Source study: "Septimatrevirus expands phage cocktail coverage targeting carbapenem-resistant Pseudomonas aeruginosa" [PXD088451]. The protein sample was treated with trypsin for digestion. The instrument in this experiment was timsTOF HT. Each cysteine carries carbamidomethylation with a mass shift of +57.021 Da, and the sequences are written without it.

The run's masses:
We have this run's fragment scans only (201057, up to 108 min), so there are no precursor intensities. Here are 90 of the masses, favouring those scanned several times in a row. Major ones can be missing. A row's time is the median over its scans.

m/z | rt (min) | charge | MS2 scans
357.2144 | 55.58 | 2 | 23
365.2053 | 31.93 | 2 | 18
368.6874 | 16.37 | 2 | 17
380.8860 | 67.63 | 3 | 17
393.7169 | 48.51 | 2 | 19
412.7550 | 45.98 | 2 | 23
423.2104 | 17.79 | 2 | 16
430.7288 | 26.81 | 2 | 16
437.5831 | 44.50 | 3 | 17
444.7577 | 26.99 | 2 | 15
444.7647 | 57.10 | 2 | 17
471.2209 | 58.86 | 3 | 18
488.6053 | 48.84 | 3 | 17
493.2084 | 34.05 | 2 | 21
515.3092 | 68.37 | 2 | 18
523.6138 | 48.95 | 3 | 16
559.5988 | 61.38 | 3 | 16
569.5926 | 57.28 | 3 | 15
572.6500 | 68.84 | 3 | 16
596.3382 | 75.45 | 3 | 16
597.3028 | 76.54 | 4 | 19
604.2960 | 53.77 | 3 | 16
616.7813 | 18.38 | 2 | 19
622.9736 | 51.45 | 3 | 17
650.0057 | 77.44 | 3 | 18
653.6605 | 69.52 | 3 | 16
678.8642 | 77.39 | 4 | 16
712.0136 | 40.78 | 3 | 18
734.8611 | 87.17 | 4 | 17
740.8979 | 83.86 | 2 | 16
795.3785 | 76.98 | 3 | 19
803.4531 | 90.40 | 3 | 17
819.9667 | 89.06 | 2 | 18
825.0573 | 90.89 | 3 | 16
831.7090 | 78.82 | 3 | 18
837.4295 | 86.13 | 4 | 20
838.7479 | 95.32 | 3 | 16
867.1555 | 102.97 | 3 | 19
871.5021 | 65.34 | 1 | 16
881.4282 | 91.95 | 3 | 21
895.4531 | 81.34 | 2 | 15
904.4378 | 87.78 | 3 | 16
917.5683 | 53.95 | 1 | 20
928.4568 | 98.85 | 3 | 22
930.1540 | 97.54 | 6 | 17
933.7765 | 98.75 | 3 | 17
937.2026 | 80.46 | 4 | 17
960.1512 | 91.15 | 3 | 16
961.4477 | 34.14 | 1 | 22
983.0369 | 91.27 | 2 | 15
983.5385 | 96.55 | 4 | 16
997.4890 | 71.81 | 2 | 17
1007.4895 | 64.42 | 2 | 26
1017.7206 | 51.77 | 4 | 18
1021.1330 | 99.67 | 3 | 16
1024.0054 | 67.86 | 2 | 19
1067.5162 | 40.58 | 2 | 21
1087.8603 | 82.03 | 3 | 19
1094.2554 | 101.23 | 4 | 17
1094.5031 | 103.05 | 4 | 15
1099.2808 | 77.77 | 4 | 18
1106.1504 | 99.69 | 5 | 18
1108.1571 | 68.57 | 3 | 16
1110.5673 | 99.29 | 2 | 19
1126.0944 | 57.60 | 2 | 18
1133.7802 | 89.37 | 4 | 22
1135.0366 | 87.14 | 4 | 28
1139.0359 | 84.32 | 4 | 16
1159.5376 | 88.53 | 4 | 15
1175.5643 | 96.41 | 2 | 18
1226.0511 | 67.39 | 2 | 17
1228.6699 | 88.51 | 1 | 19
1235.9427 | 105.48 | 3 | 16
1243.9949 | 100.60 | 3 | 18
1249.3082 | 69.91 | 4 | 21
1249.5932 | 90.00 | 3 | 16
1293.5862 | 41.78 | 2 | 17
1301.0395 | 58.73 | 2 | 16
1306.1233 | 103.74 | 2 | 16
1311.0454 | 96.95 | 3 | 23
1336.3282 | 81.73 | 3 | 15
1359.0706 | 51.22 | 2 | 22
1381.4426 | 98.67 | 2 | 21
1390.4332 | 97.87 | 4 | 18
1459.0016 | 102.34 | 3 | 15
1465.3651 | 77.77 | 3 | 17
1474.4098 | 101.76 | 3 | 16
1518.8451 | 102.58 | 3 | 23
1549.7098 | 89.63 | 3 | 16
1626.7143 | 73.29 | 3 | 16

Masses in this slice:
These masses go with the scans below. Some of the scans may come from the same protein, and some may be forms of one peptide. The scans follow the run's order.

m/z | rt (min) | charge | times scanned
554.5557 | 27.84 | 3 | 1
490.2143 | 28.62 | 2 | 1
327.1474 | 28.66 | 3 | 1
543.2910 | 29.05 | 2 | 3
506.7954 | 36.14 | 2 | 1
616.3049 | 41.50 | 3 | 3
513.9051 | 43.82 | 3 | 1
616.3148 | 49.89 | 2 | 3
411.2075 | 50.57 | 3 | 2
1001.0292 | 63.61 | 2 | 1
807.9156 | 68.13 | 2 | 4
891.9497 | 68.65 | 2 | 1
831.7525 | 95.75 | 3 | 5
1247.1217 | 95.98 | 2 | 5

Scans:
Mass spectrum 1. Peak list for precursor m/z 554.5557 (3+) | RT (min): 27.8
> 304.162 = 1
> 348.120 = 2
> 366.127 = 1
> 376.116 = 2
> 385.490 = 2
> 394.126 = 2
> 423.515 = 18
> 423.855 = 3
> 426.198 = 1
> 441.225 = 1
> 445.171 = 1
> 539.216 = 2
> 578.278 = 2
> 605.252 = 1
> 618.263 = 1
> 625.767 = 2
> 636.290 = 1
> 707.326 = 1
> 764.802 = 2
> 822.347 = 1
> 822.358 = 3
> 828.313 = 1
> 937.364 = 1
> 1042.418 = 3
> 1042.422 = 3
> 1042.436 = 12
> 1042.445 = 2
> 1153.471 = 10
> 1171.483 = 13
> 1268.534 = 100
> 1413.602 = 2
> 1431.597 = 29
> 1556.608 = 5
Ranking:
1. DDYPEGYDEHHER (very high, 99%)
Fragment assignments:
- 304.162: y2
- 441.225: y3
- 578.278: y4
- 707.326: y5
- 822.347: y6
- 1042.436: y8
- 1171.483: y9
- 1268.534: y10
- 423.515: y10^3
- 1431.597: y11
- 394.126: b3
- 1153.471: y9-H2O
- 625.767: y10-H2O^2
- 1413.602: y11-H2O
- 764.802: y12-H2O^2
- 376.116: b3-H2O
- 366.127: a3

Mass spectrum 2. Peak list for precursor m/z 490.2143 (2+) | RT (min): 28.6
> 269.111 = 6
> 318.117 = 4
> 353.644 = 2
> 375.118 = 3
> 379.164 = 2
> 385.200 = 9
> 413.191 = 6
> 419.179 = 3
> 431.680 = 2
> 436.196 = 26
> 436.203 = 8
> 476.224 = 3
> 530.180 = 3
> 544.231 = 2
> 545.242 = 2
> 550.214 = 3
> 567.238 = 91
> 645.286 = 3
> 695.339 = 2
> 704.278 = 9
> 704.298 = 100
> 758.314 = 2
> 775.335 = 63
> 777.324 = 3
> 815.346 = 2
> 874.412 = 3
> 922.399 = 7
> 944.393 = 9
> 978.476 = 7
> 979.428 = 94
Ranking:
1. GFAHMTCR (very high, 99%)
Fragment assignments:
- 436.196: y3
- 567.238: y4
- 704.298: y5
- 775.335: y6
- 922.399: y7
- 413.191: b4
- 544.231: b5
- 645.286: b6
- 318.117: y2-NH3
- 419.179: y3-NH3
- 550.214: y4-NH3
- 758.314: y6-NH3
- 379.164: y6-H2O^2
- 385.200: a4
- 979.428: precursor

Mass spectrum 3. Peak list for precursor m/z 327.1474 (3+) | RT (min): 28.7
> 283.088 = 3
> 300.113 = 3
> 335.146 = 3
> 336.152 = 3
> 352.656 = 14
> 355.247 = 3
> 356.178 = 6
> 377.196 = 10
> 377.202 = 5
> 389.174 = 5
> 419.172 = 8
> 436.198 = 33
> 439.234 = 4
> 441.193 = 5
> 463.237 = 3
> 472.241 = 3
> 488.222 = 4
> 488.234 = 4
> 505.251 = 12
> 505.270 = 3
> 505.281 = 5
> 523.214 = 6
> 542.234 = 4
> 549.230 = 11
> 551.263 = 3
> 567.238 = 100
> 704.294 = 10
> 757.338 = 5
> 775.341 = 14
The same neutral mass as scan 2, at another charge and at about the same time. The peaks in common include scan 2's y3, y4, y5 and y6.
Ranking:
1. GFAHMTCR (very high, 99%)
Fragment assignments:
- 335.146: y2
- 436.198: y3
- 567.238: y4
- 704.294: y5
- 352.656: y5^2
- 775.341: y6
- 419.172: y3-NH3
- 549.230: y4-H2O
- 757.338: y6-H2O
- 441.193: int(AHMT)

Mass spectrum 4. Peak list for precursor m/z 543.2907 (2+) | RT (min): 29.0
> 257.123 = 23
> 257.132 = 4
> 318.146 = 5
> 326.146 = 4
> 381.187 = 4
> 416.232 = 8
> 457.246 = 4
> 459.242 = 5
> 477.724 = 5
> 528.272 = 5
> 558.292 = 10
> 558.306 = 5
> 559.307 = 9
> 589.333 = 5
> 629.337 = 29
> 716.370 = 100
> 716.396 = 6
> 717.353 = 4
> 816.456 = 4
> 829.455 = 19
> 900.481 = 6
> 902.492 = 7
Ranking:
1. ANAISASAQPR (very high, 99%)
Fragment assignments:
- 558.306: y5
- 629.337: y6
- 716.370: y7
- 829.455: y8
- 900.481: y9
- 257.123: b3
- 457.246: b5
- 528.272: b6

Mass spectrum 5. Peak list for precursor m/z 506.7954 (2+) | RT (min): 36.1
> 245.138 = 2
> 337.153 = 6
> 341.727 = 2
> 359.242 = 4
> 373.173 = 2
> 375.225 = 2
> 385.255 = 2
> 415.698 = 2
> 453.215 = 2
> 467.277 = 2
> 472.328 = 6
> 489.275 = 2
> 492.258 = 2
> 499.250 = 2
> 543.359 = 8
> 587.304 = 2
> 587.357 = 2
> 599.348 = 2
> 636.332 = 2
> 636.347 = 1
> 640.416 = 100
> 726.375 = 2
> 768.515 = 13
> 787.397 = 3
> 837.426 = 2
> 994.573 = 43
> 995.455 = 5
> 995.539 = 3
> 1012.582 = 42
Ranking:
1. EDKPAILAR (very high, 99%)
Fragment assignments:
- 359.242: y3
- 472.328: y4
- 543.359: y5
- 640.416: y6
- 768.515: y7
- 373.173: b3
- 636.332: b6-H2O
- 1012.582: precursor

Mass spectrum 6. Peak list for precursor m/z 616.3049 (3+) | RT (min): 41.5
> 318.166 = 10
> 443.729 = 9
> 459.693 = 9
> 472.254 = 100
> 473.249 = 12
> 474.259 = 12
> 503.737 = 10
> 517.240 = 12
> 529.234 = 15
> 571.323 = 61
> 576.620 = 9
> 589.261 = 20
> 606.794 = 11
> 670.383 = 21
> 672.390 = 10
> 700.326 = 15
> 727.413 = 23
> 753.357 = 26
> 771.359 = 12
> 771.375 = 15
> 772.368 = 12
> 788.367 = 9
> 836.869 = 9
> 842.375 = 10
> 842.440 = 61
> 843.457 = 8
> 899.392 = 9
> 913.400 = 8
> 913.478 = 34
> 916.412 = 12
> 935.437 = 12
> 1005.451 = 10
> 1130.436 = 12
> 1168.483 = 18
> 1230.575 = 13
Ranking:
1. EKNQAEAYAN(deam)GVVPEAR (very high, 99%)
Fragment assignments:
- 472.254: y4
- 571.323: y5
- 670.383: y6
- 727.413: y7
- 842.440: y8
- 913.478: y9
- 700.326: b6
- 771.359: b7
- 1005.451: b9
- 589.261: b11^2
- 753.357: b7-H2O
- 916.412: b8-H2O

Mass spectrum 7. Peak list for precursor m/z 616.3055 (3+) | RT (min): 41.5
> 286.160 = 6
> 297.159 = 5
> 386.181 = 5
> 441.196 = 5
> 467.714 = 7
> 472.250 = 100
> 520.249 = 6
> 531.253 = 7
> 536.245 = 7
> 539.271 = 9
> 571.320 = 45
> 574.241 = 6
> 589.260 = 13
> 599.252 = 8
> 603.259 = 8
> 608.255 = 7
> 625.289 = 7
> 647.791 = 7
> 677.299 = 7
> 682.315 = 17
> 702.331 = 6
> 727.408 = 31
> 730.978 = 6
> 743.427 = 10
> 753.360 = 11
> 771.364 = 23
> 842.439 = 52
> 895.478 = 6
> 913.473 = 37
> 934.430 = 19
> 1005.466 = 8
Same precursor as scan 6 and at about the same time. Recurring here: that scan's b7, b9, b11^2, y4, y5, y7, y8 and y9.
Ranking:
1. EKNQAEAYAN(deam)GVVPEAR (high, 90%)
Fragment assignments:
- 472.250: y4
- 571.320: y5
- 286.160: y5^2
- 727.408: y7
- 842.439: y8
- 913.473: y9
- 771.364: b7
- 386.181: b7^2
- 934.430: b8
- 467.714: b8^2
- 1005.466: b9
- 589.260: b11^2
- 682.315: b6-H2O
- 753.360: b7-H2O

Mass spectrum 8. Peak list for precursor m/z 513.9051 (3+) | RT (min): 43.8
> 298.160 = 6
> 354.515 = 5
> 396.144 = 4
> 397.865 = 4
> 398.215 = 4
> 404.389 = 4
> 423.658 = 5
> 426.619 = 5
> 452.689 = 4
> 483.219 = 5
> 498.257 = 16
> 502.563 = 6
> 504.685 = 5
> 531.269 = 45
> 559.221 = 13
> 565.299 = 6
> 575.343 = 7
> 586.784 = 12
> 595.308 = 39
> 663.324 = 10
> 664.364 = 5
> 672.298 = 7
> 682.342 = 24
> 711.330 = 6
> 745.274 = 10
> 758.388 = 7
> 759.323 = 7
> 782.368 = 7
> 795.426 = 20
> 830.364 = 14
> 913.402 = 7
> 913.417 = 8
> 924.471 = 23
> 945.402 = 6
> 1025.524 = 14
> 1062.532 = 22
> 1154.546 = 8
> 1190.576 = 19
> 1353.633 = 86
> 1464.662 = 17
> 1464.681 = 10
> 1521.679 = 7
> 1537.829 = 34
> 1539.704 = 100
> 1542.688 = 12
Ranking:
1. GEYEHELSPHWR (very high, 99%)
Fragment assignments:
- 498.257: y3
- 595.308: y4
- 298.160: y4^2
- 682.342: y5
- 795.426: y6
- 398.215: y6^2
- 924.471: y7
- 531.269: y8^2
- 1190.576: y9
- 1353.633: y10
- 745.274: b6
- 945.402: b8
- 586.784: y9-H2O^2
- 1464.662: y11-H2O
- 1539.704: precursor

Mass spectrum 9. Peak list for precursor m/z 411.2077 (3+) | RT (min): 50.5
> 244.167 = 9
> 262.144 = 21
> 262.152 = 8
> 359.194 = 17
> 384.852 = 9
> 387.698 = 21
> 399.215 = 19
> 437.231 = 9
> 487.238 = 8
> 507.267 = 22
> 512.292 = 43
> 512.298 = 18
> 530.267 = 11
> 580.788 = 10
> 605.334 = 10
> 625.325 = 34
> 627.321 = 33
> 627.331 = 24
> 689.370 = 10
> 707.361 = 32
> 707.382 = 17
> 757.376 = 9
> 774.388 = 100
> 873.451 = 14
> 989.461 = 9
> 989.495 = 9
Ranking:
1. ATADVFDLHSR (very high, 99%)
Fragment assignments:
- 262.152: y2
- 399.215: y3
- 512.292: y4
- 627.321: y5
- 774.388: y6
- 387.698: y6^2
- 873.451: y7
- 437.231: y7^2
- 530.267: y9^2
- 580.788: y10^2
- 757.376: y6-NH3

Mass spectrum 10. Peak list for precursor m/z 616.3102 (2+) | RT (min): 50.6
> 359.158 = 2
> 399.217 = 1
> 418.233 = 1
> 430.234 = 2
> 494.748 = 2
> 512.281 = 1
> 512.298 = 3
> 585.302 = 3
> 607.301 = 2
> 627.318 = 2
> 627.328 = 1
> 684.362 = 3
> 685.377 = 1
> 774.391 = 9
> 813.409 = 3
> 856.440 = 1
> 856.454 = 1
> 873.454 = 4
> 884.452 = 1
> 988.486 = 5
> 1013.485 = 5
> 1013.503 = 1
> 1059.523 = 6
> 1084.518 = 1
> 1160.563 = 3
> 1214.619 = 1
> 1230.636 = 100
Same neutral mass as scan 9, in a different charge state and at about the same time. The peaks in common include scan 9's y3, y4, y5, y6 and y7.
Ranking:
1. ATADVFDLHSR (very high, 99%)
Fragment assignments:
- 399.217: y3
- 512.298: y4
- 627.318: y5
- 774.391: y6
- 873.454: y7
- 988.486: y8
- 494.748: y8^2
- 1059.523: y9
- 1160.563: y10
- 359.158: b4
- 856.440: y7-NH3
- 607.301: precursor-H2O^2

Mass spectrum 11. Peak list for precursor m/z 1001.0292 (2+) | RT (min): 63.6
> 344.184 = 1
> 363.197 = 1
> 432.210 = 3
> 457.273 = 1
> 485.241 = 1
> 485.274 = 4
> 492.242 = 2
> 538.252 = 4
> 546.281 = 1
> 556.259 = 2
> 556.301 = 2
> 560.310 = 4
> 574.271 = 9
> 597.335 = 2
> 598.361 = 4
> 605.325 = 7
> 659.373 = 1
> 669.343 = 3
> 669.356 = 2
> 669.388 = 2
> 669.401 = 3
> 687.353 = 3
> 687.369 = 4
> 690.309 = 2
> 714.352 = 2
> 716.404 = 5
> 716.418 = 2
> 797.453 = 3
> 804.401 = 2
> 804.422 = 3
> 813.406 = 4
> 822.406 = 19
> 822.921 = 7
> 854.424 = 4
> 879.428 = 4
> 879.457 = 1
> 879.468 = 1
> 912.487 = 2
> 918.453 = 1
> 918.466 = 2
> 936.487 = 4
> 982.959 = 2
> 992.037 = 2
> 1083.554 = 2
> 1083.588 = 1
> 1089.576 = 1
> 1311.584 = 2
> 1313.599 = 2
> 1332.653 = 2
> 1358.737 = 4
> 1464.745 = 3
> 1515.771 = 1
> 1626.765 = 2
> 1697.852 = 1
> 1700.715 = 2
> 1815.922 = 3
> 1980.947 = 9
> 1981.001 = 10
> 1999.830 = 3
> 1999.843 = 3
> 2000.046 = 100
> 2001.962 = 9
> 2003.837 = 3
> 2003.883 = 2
Ranking:
1. LATAQLAQDGLNAQLETSR at M+1 (very high, 99%)
Fragment assignments:
- 363.197: y3
- 492.242: y4
- 605.325: y5
- 804.422: y7
- 918.466: y8
- 1515.771: y14
- 1815.922: y17
- 485.274: b5
- 598.361: b6
- 669.388: b7
- 797.453: b8
- 912.487: b9
- 813.406: y15-H2O^2
- 1697.852: y16-NH3
- 2000.046: precursor

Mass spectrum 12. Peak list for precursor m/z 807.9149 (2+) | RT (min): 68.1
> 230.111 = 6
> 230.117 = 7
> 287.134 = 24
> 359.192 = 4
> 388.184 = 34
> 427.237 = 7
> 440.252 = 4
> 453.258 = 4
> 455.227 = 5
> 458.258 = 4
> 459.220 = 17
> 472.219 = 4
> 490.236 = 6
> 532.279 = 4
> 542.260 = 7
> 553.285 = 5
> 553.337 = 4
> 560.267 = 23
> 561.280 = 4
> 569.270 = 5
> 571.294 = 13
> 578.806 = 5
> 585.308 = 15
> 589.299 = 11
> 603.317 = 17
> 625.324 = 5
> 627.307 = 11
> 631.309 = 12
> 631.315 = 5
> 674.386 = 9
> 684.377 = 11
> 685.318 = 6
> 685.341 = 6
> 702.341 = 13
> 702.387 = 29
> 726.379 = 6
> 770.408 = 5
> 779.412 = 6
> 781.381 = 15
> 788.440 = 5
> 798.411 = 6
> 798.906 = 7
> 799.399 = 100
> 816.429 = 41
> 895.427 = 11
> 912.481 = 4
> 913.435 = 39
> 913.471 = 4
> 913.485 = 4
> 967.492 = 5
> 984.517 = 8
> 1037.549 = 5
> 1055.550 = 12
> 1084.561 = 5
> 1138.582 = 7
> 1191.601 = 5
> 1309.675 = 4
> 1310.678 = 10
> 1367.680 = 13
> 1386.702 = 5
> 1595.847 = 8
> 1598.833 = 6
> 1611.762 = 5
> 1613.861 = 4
Ranking:
1. LADM(ox)LAAPNAEQ(deam)VVR (very low, 35%)
2. LADM(ox)LAAPN(deam)AEQVVR (very low, 15%)
The fragments leave the site open.
Fragment assignments under the best match:
- 702.387: y6
- 816.429: y7
- 913.471: y8
- 984.517: y9
- 1055.550: y10
- 560.267: b5
- 631.309: b6
- 702.341: b7
- 799.399: b8
- 913.435: b9
- 684.377: y6-H2O
- 685.341: y6-NH3
- 798.411: y7-H2O
- 967.492: y9-NH3
- 1037.549: y10-H2O
- 542.260: b5-H2O
- 781.381: b8-H2O
- 895.427: b9-H2O
- 532.279: a5
- 603.317: a6
- 798.906: precursor-H2O^2

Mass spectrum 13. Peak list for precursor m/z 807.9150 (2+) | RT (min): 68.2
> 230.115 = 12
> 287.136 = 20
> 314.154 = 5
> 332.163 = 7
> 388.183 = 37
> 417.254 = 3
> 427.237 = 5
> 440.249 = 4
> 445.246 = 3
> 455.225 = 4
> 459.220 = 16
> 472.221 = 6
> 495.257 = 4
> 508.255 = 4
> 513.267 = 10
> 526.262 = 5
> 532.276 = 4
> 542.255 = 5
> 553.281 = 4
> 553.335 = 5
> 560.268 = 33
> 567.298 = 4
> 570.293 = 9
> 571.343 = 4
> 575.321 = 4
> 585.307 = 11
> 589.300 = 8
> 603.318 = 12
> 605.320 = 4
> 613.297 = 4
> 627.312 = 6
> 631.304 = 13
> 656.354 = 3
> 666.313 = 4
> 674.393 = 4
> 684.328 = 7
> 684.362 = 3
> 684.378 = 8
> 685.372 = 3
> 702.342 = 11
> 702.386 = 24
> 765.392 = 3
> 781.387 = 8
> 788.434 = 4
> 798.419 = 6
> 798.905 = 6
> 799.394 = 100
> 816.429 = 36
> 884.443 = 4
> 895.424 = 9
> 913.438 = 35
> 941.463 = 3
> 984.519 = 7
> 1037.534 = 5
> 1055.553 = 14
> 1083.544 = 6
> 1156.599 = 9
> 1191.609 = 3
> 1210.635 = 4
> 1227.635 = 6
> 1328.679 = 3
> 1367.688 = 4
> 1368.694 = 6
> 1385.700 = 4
Ranking:
1. LADM(ox)LAAPNAEQ(deam)VVR (very low, 15%)
2. LADM(ox)LAAPN(deam)AEQVVR (very low, 5%)
3. LADM(ox)LAAPNAEQVVR(cit) (very low, 5%)
The fragments leave the site open.
Fragment assignments under the best match:
- 702.386: y6
- 816.429: y7
- 984.519: y9
- 1055.553: y10
- 560.268: b5
- 631.304: b6
- 702.342: b7
- 799.394: b8
- 913.438: b9
- 684.362: y6-H2O
- 798.419: y7-H2O
- 1037.534: y10-H2O
- 542.255: b5-H2O
- 613.297: b6-H2O
- 684.328: b7-H2O
- 781.387: b8-H2O
- 895.424: b9-H2O
- 532.276: a5
- 798.905: precursor-H2O^2
- 332.163: int(M(ox)LA)

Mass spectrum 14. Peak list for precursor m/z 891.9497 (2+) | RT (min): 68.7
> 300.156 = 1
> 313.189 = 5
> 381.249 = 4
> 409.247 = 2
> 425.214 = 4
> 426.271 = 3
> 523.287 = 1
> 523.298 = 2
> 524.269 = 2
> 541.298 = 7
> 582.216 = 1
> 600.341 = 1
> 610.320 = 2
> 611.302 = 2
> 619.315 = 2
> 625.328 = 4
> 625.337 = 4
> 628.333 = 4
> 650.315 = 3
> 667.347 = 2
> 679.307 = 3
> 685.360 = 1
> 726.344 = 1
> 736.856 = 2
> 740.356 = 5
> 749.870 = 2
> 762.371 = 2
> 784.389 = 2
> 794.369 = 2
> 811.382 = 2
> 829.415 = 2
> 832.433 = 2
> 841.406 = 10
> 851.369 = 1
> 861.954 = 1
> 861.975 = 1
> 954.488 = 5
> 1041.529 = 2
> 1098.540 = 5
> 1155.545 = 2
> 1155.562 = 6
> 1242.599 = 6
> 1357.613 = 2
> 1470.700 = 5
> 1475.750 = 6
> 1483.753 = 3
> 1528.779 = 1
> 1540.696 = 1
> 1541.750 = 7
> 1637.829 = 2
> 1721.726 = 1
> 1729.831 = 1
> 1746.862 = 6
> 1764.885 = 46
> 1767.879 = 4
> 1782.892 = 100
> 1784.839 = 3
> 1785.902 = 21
Ranking:
1. QLALDSGGSLTDSLSYR (very high, 99%)
Fragment assignments:
- 425.214: y3
- 625.328: y5
- 740.356: y6
- 841.406: y7
- 954.488: y8
- 1041.529: y9
- 1098.540: y10
- 1155.562: y11
- 1242.599: y12
- 1357.613: y13
- 679.307: y13^2
- 1470.700: y14
- 1541.750: y15
- 313.189: b3
- 426.271: b4
- 541.298: b5
- 628.333: b6
- 685.360: b7
- 829.415: b9
- 762.371: y15-H2O^2
- 1637.829: y16-NH3
- 409.247: b4-NH3
- 523.287: b5-H2O
- 524.269: b5-NH3
- 610.320: b6-H2O
- 611.302: b6-NH3
- 667.347: b7-H2O
- 811.382: b9-H2O
- 1782.892: precursor
- 300.156: int(ALD)

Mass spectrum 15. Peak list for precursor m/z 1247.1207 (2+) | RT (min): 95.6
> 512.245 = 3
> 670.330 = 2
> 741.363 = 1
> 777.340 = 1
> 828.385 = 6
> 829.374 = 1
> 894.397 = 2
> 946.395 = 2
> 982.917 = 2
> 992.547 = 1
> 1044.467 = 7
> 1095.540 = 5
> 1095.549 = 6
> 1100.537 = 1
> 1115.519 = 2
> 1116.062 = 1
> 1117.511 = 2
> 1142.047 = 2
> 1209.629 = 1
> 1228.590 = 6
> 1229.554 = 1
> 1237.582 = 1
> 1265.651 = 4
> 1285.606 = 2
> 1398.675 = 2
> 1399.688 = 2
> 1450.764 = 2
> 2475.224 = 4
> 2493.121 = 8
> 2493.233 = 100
Ranking:
1. LQYDYDFVALGLPGLSASASYSR (high, 90%)
Fragment assignments:
- 512.245: y4
- 741.363: y7
- 828.385: y8
- 1095.540: y11
- 1265.651: y13
- 1044.467: b8
- 1115.519: b9
- 1228.590: b10
- 1285.606: b11
- 1398.675: b12
- 2493.233: precursor
- 1399.688: b12 13C

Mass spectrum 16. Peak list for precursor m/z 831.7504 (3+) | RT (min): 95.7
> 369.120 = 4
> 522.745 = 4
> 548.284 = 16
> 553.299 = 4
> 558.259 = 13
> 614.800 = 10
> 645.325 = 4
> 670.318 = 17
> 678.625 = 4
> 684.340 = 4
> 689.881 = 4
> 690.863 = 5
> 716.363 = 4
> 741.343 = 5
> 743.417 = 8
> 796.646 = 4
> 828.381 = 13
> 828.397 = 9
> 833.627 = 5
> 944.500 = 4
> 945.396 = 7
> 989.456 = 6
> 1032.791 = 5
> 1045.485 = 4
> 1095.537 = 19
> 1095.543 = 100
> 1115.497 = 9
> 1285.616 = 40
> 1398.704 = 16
Same neutral mass as scan 15, in a different charge state and at about the same time. Shared peaks include scan 15's b9, b11, b12, y8 and y11.
Ranking:
1. LQYDYDFVALGLPGLSASASYSR (high, 90%)
Fragment assignments:
- 670.318: y6
- 741.343: y7
- 828.381: y8
- 1095.543: y11
- 548.284: y11^2
- 689.881: y14^2
- 945.396: b7
- 1115.497: b9
- 1285.616: b11
- 1398.704: b12

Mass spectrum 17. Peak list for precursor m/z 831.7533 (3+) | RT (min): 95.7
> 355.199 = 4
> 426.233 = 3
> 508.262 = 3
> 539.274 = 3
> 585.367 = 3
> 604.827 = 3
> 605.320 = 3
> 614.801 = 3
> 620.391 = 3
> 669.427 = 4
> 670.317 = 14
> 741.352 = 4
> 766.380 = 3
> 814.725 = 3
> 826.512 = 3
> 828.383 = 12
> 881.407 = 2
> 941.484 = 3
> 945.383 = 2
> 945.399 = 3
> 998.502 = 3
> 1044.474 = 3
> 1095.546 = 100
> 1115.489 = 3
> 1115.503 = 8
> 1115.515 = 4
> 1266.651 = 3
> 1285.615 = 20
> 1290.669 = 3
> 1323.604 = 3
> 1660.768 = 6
The same precursor as scan 16 and at about the same time. The peaks in common include that scan's b7, b9, b11, y6, y7, y8 and y11.
Ranking:
1. LQYDYDFVALGLPGLSASASYSR (high, 90%)
Fragment assignments:
- 670.317: y6
- 741.352: y7
- 828.383: y8
- 941.484: y9
- 998.502: y10
- 1095.546: y11
- 604.827: y12^2
- 945.399: b7
- 1044.474: b8
- 1115.503: b9
- 1285.615: b11
- 539.274: y11-H2O^2
- 355.199: int(PGLS)
- 426.233: int(PGLSA)

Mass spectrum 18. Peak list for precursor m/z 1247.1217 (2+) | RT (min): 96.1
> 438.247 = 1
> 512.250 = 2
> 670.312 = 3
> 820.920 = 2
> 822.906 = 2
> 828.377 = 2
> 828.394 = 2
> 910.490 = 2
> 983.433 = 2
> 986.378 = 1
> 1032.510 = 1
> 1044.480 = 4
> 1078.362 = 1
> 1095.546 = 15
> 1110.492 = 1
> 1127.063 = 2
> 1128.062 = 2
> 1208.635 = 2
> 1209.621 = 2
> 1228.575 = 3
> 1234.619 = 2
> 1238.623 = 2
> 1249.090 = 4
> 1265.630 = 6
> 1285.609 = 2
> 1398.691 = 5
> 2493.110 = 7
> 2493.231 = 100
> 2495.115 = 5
The same neutral mass as scan 16, in a different charge state and at about the same time. Shared peaks include that scan's b11, b12, y6, y8 and y11.
Ranking:
1. LQYDYDFVALGLPGLSASASYSR (high, 90%)
Fragment assignments:
- 512.250: y4
- 670.312: y6
- 828.377: y8
- 1095.546: y11
- 1208.635: y12
- 1265.630: y13
- 1044.480: b8
- 1228.575: b10
- 1285.609: b11
- 1398.691: b12
- 1238.623: precursor-NH3^2
- 2493.231: precursor

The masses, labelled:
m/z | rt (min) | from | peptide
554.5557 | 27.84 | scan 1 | DDYPEGYDEHHER
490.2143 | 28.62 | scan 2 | GFAHMTCR
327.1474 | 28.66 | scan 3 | GFAHMTCR
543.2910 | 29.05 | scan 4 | ANAISASAQPR
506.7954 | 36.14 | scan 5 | EDKPAILAR
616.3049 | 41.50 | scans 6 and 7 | EKNQAEAYAN(deam)GVVPEAR
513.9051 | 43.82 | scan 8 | GEYEHELSPHWR
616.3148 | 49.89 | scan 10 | ATADVFDLHSR
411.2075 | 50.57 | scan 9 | ATADVFDLHSR
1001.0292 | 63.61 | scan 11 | LATAQLAQDGLNAQLETSR at M+1
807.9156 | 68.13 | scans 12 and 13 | LADM(ox)LAAPNAEQ(deam)VVR (only a guess)
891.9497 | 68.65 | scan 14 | QLALDSGGSLTDSLSYR
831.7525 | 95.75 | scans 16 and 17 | LQYDYDFVALGLPGLSASASYSR
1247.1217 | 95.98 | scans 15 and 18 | LQYDYDFVALGLPGLSASASYSR